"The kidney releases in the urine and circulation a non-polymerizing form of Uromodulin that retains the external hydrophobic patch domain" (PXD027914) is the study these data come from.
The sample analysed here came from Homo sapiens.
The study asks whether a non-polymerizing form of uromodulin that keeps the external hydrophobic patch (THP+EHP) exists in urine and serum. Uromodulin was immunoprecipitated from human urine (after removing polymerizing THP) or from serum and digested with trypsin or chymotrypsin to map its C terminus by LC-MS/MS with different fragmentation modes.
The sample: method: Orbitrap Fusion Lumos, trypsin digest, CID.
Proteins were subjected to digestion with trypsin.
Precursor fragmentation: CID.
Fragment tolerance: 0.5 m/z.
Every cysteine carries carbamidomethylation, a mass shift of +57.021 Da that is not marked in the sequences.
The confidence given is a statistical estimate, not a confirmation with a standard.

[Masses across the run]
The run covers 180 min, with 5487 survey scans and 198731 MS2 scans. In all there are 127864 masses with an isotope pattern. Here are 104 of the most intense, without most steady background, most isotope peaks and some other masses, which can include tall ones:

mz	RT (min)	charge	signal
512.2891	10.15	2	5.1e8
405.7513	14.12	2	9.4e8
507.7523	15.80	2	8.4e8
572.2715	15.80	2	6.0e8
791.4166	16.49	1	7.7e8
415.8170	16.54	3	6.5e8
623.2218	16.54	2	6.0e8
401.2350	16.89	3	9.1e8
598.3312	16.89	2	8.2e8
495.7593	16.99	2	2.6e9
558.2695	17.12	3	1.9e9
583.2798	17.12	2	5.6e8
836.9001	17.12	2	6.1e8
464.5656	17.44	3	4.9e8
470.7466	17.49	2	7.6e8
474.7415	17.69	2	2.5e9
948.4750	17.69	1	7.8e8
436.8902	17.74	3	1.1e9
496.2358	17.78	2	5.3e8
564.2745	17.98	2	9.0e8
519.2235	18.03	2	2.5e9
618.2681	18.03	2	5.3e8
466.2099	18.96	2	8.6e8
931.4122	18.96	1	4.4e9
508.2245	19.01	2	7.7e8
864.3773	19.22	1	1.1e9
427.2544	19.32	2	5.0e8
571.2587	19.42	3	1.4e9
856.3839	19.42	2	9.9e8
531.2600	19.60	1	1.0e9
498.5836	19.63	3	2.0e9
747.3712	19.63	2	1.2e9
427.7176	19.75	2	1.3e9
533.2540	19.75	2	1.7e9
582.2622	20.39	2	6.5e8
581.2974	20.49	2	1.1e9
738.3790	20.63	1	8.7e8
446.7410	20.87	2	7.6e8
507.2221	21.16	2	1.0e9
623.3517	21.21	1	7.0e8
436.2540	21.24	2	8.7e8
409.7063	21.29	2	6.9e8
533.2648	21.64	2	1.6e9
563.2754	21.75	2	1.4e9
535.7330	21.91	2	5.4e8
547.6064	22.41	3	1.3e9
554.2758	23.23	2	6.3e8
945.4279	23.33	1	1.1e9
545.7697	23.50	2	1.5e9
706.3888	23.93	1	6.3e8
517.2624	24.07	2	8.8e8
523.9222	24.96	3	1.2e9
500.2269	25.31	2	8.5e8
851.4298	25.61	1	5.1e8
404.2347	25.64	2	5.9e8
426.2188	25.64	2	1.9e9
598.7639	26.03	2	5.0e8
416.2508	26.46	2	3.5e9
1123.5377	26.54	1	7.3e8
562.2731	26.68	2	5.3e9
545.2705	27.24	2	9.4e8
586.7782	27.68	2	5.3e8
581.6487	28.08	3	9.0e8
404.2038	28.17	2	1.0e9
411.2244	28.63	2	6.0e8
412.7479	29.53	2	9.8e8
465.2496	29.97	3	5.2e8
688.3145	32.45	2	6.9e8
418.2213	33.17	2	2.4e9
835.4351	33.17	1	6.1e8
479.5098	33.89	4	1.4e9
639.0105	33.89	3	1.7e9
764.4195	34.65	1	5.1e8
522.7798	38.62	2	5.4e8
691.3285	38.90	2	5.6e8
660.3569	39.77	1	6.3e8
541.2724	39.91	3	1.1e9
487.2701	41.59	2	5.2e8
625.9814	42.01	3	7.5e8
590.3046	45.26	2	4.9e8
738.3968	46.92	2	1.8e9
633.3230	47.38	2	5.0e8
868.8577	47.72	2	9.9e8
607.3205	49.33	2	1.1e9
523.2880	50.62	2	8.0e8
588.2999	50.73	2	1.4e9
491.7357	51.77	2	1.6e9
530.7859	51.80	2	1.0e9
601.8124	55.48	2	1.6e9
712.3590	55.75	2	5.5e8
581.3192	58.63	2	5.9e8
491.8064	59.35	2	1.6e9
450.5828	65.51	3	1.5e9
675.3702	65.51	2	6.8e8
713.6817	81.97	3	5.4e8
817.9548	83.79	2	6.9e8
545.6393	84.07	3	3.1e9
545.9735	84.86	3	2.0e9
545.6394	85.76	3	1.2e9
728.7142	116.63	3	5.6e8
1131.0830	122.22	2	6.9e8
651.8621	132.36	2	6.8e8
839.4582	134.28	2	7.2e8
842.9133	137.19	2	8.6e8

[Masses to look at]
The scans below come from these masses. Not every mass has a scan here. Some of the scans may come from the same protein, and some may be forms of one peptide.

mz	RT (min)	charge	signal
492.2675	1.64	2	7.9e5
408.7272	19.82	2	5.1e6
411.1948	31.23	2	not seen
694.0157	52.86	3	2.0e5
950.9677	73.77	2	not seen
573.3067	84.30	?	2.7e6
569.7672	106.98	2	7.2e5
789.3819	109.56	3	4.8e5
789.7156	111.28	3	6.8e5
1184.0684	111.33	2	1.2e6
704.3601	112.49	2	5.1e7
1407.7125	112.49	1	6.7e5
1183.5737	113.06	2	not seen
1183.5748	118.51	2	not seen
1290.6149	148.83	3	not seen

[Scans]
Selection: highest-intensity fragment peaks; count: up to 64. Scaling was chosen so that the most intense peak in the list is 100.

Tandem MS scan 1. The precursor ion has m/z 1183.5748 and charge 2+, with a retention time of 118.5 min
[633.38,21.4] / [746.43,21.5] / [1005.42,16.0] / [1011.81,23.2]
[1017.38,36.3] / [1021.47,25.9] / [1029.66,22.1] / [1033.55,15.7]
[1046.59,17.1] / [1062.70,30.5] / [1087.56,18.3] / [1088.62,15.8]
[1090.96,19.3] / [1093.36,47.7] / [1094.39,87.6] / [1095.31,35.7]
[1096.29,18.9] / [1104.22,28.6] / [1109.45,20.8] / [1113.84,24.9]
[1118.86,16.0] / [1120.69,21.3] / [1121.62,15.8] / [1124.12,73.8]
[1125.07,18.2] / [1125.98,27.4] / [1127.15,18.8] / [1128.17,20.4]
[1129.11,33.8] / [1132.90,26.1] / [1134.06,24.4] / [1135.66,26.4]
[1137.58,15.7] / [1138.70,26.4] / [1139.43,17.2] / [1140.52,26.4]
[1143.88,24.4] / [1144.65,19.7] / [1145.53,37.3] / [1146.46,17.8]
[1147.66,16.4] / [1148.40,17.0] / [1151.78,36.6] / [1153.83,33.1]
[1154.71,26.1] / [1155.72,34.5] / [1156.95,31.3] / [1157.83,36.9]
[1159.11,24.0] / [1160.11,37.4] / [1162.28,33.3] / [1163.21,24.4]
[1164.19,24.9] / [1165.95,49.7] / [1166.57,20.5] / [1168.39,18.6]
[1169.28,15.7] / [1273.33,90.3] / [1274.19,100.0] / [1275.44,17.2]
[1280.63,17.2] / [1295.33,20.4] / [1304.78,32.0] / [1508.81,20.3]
Ion assignments: y5 at 633.38, y6 at 746.43, y8 at 1021.47, b11 at 1087.56, b11 iso1 at 1088.62, y9 at 1135.66, y13 at 1508.81
Shortlist:
  AALAAFNAQNN[Deamidated]GSNFQLEEISR: tentative
From: Alpha-2-HS-glycoprotein (AHSG, P02765), if the peptide is right

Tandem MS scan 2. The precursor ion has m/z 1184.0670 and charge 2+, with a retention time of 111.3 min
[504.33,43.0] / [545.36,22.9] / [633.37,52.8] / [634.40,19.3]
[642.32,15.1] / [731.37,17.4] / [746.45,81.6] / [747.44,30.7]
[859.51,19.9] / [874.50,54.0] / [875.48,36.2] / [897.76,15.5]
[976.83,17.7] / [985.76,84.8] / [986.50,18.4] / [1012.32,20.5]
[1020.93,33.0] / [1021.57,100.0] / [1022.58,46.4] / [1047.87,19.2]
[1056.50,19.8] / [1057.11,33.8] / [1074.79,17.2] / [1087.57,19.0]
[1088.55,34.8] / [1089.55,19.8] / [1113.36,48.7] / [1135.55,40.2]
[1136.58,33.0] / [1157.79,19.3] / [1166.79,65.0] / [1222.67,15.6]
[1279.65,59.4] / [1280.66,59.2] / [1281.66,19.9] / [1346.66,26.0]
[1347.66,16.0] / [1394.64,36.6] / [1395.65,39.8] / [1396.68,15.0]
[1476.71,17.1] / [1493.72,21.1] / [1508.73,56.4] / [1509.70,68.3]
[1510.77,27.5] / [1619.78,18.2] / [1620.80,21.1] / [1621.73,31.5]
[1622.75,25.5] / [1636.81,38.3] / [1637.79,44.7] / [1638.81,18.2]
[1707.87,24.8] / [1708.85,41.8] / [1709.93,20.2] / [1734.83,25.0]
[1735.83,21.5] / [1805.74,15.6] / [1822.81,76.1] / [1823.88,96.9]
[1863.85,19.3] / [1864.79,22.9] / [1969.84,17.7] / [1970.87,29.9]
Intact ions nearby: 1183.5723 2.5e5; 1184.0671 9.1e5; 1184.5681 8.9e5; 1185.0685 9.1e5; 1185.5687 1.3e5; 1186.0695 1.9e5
Ion assignments: y4 at 504.33, b6 at 545.36, y5 at 633.37, y5 iso1 at 634.40, b7-H2O at 642.32, b8 at 731.37, y6 at 746.45, y6 iso1 at 747.44, b9 at 859.51, y7 at 874.50, y7 iso1 at 875.48, y17++ at 985.76, y18++ at 1020.93, y8 at 1021.57, y8 iso1 at 1022.58, y19++ at 1056.50, b11 at 1088.55, b11 iso1 at 1089.55, y20++ at 1113.36, y9 at 1135.55, y9 iso1 at 1136.58, y10 at 1222.67, y11 at 1279.65, y11 iso1 at 1280.66, b14 at 1346.66, b14 iso1 at 1347.66, y12 at 1394.64, y12 iso1 at 1395.65, b15-NH3 at 1476.71, b15 at 1493.72, y13 at 1508.73, y14-NH3 at 1619.78, y14-NH3 iso1 at 1620.80, b16 at 1621.73, b16 iso1 at 1622.75, y14 at 1636.81, y14 iso1 at 1637.79, y15 at 1707.87, b17 at 1734.83, b17 iso1 at 1735.83, y16-NH3 at 1805.74, y16 at 1822.81, y16 iso1 at 1823.88, b18 at 1863.85, b18 iso1 at 1864.79, y17 at 1969.84
Shortlist:
  AALAAFN[Deamidated]AQNN[Deamidated]GSNFQLEEISR: fair
  AALAAFNAQ[Deamidated]NN[Deamidated]GSNFQLEEISR: speculative
  AALAAFNAQN[Deamidated]N[Deamidated]GSNFQLEEISR: speculative
Too few site-determining ions to place the modification firmly.
From: Alpha-2-HS-glycoprotein (AHSG, P02765)

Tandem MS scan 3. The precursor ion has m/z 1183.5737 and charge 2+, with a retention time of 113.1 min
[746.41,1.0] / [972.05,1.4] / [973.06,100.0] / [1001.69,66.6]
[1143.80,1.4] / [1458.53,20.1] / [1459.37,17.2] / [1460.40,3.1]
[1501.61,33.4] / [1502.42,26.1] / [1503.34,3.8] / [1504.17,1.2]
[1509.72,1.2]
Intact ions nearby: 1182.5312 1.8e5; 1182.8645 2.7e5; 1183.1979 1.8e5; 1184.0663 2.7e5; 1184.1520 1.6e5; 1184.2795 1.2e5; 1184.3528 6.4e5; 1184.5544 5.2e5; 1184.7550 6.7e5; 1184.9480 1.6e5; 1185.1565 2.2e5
Ion assignments: y6 at 746.41
Shortlist:
  AALAAFNAQNN[Deamidated]GSNFQLEEISR: speculative
  AALAAFNAQNNGSN[Deamidated]FQLEEISR: speculative
  AALAAFNAQNNGSNFQ[Deamidated]LEEISR: speculative
Too few site-determining ions to place the modification firmly.
From: Alpha-2-HS-glycoprotein (AHSG, P02765), if the peptide is right

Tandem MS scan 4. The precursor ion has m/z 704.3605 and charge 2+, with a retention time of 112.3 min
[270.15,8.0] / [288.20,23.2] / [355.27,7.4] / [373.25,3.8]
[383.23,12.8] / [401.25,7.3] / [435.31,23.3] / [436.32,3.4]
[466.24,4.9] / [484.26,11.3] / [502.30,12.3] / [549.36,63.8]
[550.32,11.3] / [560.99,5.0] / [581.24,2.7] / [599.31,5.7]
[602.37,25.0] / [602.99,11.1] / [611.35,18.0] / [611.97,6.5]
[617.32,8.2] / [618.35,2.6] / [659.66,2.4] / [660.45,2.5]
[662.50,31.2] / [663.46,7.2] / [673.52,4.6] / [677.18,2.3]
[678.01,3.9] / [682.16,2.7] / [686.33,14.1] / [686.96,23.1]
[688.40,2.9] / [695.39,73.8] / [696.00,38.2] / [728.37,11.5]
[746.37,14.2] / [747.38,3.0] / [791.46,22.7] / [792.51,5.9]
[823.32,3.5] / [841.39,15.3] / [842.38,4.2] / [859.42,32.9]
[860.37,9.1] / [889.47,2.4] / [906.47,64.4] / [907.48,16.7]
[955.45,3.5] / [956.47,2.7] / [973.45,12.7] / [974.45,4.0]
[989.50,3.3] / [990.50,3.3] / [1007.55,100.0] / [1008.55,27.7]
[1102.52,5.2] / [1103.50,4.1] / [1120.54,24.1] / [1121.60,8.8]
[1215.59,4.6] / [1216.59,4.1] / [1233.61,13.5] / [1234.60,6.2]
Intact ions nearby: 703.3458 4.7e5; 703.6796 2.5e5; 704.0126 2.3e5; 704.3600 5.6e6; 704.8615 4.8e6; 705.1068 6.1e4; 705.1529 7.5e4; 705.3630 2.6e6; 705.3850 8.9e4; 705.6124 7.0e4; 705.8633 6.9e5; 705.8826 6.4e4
Ion assignments: b3-H2O at 270.15, y2 or b3 at 288.20, a4 at 373.25, b4-H2O at 383.23, b4 at 401.25, y3 at 435.31, y3 iso1 at 436.32, b5-H2O at 484.26, b5 at 502.30, y4 at 549.36, y4 iso1 at 550.32, y9++ at 560.99, b6-H2O at 599.31, y10-H2O++ at 602.37, y10++ at 611.35, b6 at 617.32, b6 iso1 at 618.35, y5 at 662.50, y5 iso1 at 663.46, p-H2O++ at 695.39, b7-H2O at 728.37, b7 at 746.37, b7 iso1 at 747.38, y6 at 791.46, y6 iso1 at 792.51, b8-H2O at 841.39, b8-H2O iso1 at 842.38, b8 at 859.42, b8 iso1 at 860.37, y7-NH3 at 889.47, y7 at 906.47, y7 iso1 at 907.48, b9-H2O at 955.45, b9 at 973.45, b9 iso1 at 974.45, y8-H2O at 989.50, y8 at 1007.55, y8 iso1 at 1008.55, b10 or y9 at 1120.54, b11-H2O at 1215.59, b11 at 1233.61, b11 iso1 at 1234.60
Shortlist:
  ADTLTDEINFLR: firm
From: Keratin, type II cytoskeletal 6A (KRT6A, P02538) (or a close relative), a common contaminant

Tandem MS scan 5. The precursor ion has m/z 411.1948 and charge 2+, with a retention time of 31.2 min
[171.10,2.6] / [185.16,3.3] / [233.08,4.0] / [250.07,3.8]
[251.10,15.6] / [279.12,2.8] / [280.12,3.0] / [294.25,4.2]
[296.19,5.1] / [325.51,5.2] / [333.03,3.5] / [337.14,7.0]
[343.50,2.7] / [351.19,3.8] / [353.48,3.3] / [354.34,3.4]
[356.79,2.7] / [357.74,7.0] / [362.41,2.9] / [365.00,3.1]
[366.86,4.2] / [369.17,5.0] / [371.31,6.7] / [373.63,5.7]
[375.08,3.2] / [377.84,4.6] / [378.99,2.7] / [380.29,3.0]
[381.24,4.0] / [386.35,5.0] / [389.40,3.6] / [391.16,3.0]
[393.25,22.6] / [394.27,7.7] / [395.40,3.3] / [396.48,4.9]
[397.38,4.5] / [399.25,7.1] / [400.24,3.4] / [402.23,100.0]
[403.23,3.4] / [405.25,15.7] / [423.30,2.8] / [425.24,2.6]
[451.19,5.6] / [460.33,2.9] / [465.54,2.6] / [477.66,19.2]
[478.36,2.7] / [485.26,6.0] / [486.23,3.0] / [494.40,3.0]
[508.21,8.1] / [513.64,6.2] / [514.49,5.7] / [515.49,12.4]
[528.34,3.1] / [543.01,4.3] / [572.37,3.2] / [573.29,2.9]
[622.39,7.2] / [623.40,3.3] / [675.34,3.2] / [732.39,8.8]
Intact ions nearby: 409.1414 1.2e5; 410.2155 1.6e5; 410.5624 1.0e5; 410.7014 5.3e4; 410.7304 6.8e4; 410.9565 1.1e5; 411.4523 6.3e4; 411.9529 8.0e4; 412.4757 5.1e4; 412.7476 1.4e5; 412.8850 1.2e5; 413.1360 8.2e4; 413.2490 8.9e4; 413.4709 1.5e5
Ion assignments: y2 at 250.07, b3-H2O at 296.19, y3 at 337.14, b4 at 371.31, p-H2O++ at 402.23, y5 at 451.19, b6 at 485.26, y6 at 508.21, b7 at 572.37, b8 at 732.39
Shortlist:
  ISIGGGSCA: firm
From: Keratin, type II cytoskeletal 6A (KRT6A, P02538) (or a close relative), a common contaminant

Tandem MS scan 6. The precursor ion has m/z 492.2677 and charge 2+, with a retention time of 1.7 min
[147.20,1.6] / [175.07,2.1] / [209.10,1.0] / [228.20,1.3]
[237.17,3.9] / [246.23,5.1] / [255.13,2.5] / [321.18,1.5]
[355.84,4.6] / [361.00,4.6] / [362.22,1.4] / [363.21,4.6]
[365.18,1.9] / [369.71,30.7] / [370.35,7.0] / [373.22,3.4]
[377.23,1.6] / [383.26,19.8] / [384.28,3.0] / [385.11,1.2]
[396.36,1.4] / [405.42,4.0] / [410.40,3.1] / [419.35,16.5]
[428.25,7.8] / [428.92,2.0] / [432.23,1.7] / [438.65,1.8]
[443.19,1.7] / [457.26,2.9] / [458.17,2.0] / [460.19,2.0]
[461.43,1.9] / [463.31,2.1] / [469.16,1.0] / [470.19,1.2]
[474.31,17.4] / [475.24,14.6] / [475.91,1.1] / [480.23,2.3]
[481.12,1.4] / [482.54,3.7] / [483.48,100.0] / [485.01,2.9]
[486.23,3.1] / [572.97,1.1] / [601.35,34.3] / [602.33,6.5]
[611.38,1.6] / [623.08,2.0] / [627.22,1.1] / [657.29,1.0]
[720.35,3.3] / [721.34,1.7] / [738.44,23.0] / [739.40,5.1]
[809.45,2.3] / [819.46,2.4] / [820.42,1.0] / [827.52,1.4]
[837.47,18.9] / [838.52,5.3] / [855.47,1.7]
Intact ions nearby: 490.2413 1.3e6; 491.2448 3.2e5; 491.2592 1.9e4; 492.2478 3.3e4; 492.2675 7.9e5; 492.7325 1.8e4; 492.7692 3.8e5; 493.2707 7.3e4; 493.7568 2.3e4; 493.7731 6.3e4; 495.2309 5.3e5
Ion assignments: y2 at 246.23, b6++ at 369.71, b3 at 373.22, y3 at 383.26, y3 iso1 at 384.28, b7++ at 419.35, y4-H2O at 480.23, p-H2O++ at 483.48, b4 at 486.23, b5 at 601.35, b5 iso1 at 602.33, b6-H2O at 720.35, b6 at 738.44, b6 iso1 at 739.40, b7-H2O at 819.46, b7 at 837.47, b7 iso1 at 838.52
Shortlist:
  RSEIDHVK: firm
From: Keratin, type II cytoskeletal 6A (KRT6A, P02538) (or a close relative), a common contaminant

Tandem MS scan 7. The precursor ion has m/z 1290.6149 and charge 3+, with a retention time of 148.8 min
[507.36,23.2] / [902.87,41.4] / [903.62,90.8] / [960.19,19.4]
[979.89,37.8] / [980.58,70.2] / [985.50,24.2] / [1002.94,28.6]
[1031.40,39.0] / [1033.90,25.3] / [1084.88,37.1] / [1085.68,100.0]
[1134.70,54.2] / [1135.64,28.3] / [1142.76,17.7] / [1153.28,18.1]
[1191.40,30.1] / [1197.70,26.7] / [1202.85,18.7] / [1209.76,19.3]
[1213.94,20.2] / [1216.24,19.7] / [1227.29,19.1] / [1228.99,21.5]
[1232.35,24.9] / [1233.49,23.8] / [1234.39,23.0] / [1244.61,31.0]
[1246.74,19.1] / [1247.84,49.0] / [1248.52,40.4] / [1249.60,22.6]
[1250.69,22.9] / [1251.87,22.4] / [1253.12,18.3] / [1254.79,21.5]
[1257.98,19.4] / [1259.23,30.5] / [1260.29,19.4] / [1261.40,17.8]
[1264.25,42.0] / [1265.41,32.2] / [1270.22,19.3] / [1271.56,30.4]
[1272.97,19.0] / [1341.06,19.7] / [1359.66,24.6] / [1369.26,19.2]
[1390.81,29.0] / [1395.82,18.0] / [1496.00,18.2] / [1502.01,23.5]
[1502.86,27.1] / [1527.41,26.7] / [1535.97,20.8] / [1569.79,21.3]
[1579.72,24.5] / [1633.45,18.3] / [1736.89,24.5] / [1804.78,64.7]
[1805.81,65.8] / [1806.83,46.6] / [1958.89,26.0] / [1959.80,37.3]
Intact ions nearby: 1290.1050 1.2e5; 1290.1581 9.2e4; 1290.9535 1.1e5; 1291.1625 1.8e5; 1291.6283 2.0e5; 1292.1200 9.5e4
Ion assignments: y4 at 507.36, y17++ at 903.62, y18++ at 960.19, b9 at 985.50, y11 at 1134.70, y11 iso1 at 1135.64, b23++ at 1232.35, y12 at 1247.84, b25-H2O++ at 1359.66, y13-NH3 at 1390.81, b15-H2O at 1569.79, y15 at 1579.72
Shortlist:
  YKVPAEILANTSDNAGFCIPEGN[Deamidated]CLGSGVLN[Deamidated]VSICK: tentative
  YKVPAEILANTSDN[Deamidated]AGFCIPEGNCLGSGVLN[Deamidated]VSICK: speculative
  YKVPAEILAN[Deamidated]TSDNAGFCIPEGNCLGSGVLN[Deamidated]VSICK: speculative
Too few site-determining ions to place the modification firmly.
From: Lysosome membrane protein 2 (SCARB2, Q14108), if the peptide is right

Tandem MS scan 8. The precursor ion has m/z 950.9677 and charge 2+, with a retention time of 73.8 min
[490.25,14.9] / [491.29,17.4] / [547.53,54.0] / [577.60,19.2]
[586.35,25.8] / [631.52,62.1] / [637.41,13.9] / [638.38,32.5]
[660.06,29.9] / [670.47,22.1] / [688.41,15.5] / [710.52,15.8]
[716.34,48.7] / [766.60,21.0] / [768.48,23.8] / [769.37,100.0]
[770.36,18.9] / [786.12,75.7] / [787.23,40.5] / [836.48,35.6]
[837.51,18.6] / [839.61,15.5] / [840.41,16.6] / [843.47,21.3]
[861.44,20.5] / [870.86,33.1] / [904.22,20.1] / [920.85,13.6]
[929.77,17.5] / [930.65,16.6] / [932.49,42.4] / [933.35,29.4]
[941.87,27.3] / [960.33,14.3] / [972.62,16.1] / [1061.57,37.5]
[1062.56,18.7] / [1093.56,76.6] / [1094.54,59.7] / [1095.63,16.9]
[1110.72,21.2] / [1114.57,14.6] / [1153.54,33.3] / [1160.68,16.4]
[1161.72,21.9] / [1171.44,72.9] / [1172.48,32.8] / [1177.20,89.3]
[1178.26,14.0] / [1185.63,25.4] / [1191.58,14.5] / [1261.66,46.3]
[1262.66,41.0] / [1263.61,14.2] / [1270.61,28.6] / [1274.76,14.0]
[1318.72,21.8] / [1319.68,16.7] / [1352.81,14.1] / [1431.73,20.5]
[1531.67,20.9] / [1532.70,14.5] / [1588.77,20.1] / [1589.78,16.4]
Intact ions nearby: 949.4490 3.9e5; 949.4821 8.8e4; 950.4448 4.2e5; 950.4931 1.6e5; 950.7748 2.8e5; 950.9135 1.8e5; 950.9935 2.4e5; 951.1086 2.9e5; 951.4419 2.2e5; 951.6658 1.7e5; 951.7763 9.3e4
Ion assignments: b5 at 631.52, y6 at 716.34, p-H2O++ at 941.87, y10 at 1110.72, b9 at 1114.57, b10 at 1185.63, y11 at 1270.61
Shortlist:
  KVCQDCPLLAPLN[Deamidated]DTR: tentative
From: Alpha-2-HS-glycoprotein (AHSG, P02765), if the peptide is right

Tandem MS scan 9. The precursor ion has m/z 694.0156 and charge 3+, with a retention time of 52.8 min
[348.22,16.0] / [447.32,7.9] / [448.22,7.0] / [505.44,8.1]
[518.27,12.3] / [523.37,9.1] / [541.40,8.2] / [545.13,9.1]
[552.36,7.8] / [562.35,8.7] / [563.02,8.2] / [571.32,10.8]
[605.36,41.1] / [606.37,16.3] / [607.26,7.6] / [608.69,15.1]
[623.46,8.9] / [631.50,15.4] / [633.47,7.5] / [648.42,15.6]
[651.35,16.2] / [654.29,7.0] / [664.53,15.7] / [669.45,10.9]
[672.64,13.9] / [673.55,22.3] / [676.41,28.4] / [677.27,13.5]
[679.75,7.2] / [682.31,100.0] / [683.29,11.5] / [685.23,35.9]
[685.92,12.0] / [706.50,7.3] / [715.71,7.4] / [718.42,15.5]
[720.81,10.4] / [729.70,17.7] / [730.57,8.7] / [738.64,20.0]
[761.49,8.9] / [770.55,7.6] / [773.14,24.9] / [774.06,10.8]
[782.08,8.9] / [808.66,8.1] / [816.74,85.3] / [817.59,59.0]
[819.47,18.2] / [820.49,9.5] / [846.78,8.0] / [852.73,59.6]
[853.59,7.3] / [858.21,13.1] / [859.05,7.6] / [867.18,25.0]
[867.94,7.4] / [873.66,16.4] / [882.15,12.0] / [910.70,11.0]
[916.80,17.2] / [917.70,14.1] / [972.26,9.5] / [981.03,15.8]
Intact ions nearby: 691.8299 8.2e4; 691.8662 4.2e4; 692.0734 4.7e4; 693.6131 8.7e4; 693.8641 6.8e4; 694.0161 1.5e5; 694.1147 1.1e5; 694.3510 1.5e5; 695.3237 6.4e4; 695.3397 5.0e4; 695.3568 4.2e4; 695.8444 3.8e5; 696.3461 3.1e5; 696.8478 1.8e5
Ion assignments: y3 at 348.22, y4 at 447.32, y5 at 518.27, b5-H2O at 523.37, b5 at 541.40, b10++ at 552.36, y6 at 605.36, y6 iso1 at 606.37, b12++ at 631.50, b6-H2O at 651.35, b6 at 669.45, b13++ at 682.31, y14++ at 706.50, y7 at 718.42, b14++ at 738.64, y15++ at 770.55, b15++ at 782.08, y8 at 819.47, y8 iso1 at 820.49, b17++ at 867.18, b18++ or y18-H2O++ at 910.70
Shortlist:
  NKANIQFGDN[Deamidated]GTTISAVSNK: good
From: Lysosome membrane protein 2 (SCARB2, Q14108)

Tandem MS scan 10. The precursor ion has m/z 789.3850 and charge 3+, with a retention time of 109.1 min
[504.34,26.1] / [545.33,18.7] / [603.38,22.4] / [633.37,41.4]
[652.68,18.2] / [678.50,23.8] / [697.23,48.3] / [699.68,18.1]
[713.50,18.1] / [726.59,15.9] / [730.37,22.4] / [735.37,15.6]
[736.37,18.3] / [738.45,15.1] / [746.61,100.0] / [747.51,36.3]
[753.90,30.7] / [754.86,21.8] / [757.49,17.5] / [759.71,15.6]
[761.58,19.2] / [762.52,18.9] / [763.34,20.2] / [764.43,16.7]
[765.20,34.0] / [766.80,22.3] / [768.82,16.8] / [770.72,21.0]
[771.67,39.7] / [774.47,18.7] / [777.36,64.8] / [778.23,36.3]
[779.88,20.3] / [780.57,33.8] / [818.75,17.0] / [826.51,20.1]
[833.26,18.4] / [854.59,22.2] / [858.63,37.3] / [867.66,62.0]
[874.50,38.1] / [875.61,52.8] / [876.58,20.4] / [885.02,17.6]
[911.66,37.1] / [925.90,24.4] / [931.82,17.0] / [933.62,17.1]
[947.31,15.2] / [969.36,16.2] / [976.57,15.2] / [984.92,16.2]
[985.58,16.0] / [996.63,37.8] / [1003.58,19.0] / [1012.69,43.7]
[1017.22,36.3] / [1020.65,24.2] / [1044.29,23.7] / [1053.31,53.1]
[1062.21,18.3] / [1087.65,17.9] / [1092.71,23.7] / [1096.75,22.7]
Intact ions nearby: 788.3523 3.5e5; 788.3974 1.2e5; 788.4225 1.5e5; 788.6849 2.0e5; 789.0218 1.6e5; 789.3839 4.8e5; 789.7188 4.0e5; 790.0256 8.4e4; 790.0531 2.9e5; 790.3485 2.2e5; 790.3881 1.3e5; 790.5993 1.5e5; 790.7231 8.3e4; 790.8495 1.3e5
Ion assignments: y4 at 504.34, b6 at 545.33, y5 at 633.37, b8 at 730.37, y15++ at 854.59, b17-H2O++ or b9 at 858.63, b17++ at 867.66, y7 at 874.50, y16++ at 911.66, y17++ at 984.92, b19++ at 996.63, y8-H2O at 1003.58, y18++ at 1020.65, b20++ at 1053.31, b11 or b21-H2O++ at 1087.65, b21++ at 1096.75
Shortlist:
  AALAAFNAQNN[Deamidated]GSNFQLEEISR: tentative
  AALAAFNAQN[Deamidated]NGSNFQLEEISR: speculative
  AALAAFNAQNNGSN[Deamidated]FQLEEISR: speculative
Too few site-determining ions to place the modification firmly.
From: Alpha-2-HS-glycoprotein (AHSG, P02765)

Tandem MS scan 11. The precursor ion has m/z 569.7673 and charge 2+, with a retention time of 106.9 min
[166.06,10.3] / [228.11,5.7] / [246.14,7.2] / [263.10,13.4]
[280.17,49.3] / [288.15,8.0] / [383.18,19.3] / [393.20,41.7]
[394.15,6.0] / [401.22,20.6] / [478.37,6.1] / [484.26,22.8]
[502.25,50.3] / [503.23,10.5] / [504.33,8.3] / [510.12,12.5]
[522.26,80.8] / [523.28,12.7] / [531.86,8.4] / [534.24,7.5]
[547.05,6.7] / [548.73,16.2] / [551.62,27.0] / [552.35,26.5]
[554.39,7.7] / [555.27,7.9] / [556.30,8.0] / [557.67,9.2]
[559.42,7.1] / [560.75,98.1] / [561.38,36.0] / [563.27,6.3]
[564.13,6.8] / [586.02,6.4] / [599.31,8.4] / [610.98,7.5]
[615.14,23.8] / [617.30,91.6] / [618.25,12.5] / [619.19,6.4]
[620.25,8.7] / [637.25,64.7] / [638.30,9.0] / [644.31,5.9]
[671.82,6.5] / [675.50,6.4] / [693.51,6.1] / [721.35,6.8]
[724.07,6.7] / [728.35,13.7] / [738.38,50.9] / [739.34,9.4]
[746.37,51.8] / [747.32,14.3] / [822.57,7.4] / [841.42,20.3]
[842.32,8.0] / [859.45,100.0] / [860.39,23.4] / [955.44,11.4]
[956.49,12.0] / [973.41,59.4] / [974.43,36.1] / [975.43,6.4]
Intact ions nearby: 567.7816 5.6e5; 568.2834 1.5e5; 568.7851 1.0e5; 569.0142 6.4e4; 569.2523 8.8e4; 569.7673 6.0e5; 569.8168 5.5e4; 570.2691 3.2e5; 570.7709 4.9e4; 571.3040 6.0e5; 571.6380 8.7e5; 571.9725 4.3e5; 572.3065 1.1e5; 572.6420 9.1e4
Relative to scan 4, this peptide measures about 269.19 Da lighter. Recurring here: scan 4's b4, b5, b6, b7, b8 and b9. Shifted by that mass: that scan's y3 to 166.06 (y1 here), y4 to 280.17 (y2 here), y5 to 393.20 (y3 here), y6 to 522.26 (y4 here), y7 to 637.25 (y5 here).
Ion assignments: y1 at 166.06, y2-NH3 at 263.10, y2 at 280.17, b3 at 288.15, b4-H2O at 383.18, y3 at 393.20, y3 iso1 at 394.15, b4 at 401.22, b5-H2O at 484.26, b5 at 502.25, b5 iso1 at 503.23, y4 at 522.26, y4 iso1 at 523.28, p-H2O++ at 560.75, b6-H2O at 599.31, b6 at 617.30, b6 iso1 at 618.25, y5-NH3 at 620.25, y5 at 637.25, y5 iso1 at 638.30, y6-NH3 at 721.35, b7-H2O at 728.35, y6 at 738.38, y6 iso1 at 739.34, b7 at 746.37, b7 iso1 at 747.32, b8-H2O at 841.42, b8-H2O iso1 at 842.32, b8 at 859.45, b8 iso1 at 860.39, b9-H2O at 955.44, b9-NH3 at 956.49, b9 at 973.41, b9 iso1 at 974.43
Shortlist:
  ADTLTDEINF: firm
From: Keratin, type II cytoskeletal 6A (KRT6A, P02538) (or a close relative), a common contaminant

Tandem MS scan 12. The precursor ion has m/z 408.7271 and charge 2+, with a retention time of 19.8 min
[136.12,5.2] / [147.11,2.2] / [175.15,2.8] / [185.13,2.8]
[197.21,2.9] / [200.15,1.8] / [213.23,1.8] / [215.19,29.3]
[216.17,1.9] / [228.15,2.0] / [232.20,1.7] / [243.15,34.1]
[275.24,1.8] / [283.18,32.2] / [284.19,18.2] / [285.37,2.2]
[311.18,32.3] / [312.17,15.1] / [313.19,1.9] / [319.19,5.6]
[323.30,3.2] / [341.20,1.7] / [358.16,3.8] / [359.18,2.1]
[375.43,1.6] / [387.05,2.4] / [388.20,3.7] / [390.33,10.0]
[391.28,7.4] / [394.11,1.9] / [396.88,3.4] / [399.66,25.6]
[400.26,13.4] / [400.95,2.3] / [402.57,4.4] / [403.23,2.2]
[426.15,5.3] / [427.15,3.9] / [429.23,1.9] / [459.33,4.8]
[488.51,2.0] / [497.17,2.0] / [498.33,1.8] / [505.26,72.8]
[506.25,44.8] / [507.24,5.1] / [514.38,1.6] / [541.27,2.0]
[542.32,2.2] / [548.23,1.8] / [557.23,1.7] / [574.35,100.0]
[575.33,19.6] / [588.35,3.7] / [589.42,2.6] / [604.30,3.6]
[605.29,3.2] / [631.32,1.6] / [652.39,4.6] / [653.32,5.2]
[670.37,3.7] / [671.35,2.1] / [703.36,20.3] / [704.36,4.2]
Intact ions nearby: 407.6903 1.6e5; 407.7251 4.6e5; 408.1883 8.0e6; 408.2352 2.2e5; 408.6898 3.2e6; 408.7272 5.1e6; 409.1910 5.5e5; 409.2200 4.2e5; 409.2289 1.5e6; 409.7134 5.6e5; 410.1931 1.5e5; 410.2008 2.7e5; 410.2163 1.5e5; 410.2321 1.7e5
Ion assignments: y1 at 147.11, a2 at 215.19, b2 at 243.15, b3 at 358.16, y3 at 388.20, p-H2O++ at 399.66, y4 at 459.33, b5 at 542.32, y5 at 574.35, y5 iso1 at 575.33, b6-H2O at 652.39, b6-NH3 at 653.32, b6 at 670.37, b6 iso1 at 671.35, y6 at 703.36, y6 iso1 at 704.36
Shortlist:
  LEDALQK: firm
From: Keratin, type II cytoskeletal 6A (KRT6A, P02538) (or a close relative), a common contaminant

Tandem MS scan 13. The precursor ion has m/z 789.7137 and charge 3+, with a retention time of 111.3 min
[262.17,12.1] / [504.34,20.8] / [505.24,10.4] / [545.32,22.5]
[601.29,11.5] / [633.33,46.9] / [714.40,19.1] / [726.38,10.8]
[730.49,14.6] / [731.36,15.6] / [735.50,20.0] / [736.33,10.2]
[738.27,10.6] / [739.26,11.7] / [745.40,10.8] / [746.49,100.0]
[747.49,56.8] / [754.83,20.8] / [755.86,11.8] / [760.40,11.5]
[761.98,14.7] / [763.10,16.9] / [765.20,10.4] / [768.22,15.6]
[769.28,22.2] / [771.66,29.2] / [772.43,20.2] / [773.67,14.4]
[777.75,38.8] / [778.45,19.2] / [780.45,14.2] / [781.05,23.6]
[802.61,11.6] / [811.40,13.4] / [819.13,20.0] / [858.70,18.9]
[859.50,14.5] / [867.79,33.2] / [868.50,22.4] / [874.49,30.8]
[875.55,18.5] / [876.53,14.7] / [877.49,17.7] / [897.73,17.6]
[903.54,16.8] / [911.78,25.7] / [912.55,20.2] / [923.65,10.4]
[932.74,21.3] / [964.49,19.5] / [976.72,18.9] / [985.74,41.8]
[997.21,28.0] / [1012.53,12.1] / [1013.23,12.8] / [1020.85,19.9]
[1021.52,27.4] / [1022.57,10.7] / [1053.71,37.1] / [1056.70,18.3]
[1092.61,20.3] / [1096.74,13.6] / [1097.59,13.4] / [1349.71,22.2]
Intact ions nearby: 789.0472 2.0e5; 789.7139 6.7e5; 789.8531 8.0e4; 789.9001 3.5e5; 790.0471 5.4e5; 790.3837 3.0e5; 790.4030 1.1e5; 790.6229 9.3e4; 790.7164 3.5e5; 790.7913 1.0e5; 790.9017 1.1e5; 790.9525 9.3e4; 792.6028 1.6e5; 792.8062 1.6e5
Ion assignments: y2 at 262.17, y4 at 504.34, b6 at 545.32, y5 at 633.33, b8-NH3 at 714.40, b8 at 731.36, y6 at 746.49, y13++ at 754.83, b16-H2O++ at 802.61, b16++ at 811.40, y14++ at 819.13, b17++ at 867.79, y7 at 874.49, y7 iso1 at 875.55, y16++ at 911.78, b18-H2O++ at 923.65, b18++ at 932.74, y17++ at 985.74, b19++ at 997.21, y18++ at 1020.85, y8 at 1021.52, y8 iso1 at 1022.57, b20++ at 1053.71, y19++ at 1056.70
Shortlist:
  AALAAFN[Deamidated]AQNN[Deamidated]GSNFQLEEISR: tentative
  AALAAFNAQ[Deamidated]NN[Deamidated]GSNFQLEEISR: speculative
  AALAAFN[Deamidated]AQN[Deamidated]NGSNFQLEEISR: speculative
  AALAAFN[Deamidated]AQNNGSN[Deamidated]FQLEEISR: speculative
Too few site-determining ions to place the modification firmly.
From: Alpha-2-HS-glycoprotein (AHSG, P02765)

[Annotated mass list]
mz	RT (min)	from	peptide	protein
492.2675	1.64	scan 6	RSEIDHVK	KRT6A (or a close relative), a contaminant
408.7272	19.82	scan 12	LEDALQK	KRT6A (or a close relative), a contaminant
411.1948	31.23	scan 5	ISIGGGSCA	KRT6A (or a close relative), a contaminant
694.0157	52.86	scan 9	NKANIQFGDN[Deamidated]GTTISAVSNK	SCARB2
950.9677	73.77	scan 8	KVCQDCPLLAPLN[Deamidated]DTR (uncertain)	AHSG, if the peptide is right
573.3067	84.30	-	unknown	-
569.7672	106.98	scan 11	ADTLTDEINF	KRT6A (or a close relative), a contaminant
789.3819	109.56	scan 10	AALAAFNAQNN[Deamidated]GSNFQLEEISR (site uncertain)	AHSG
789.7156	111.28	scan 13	AALAAFN[Deamidated]AQNN[Deamidated]GSNFQLEEISR (site uncertain)	AHSG
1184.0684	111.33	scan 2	AALAAFN[Deamidated]AQNN[Deamidated]GSNFQLEEISR (site uncertain)	AHSG
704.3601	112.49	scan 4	ADTLTDEINFLR	KRT6A (or a close relative), a contaminant
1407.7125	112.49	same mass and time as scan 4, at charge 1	ADTLTDEINFLR	KRT6A (or a close relative), a contaminant
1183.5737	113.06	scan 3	AALAAFNAQNN[Deamidated]GSNFQLEEISR (only a guess)	AHSG, if the peptide is right
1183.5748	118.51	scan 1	AALAAFNAQNN[Deamidated]GSNFQLEEISR (only a guess)	AHSG, if the peptide is right
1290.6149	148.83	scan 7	YKVPAEILANTSDNAGFCIPEGN[Deamidated]CLGSGVLN[Deamidated]VSICK (only a guess)	SCARB2, if the peptide is right

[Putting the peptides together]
- Scans 4, 5, 6, 11 and 12: 5 peptides of Keratin, type II cytoskeletal 6A (KRT6A, P02538), a common contaminant. These scans cover residues 70-78, 288-299, 392-399 and 430-436 of its 564 residues. Each could also come from a close relative.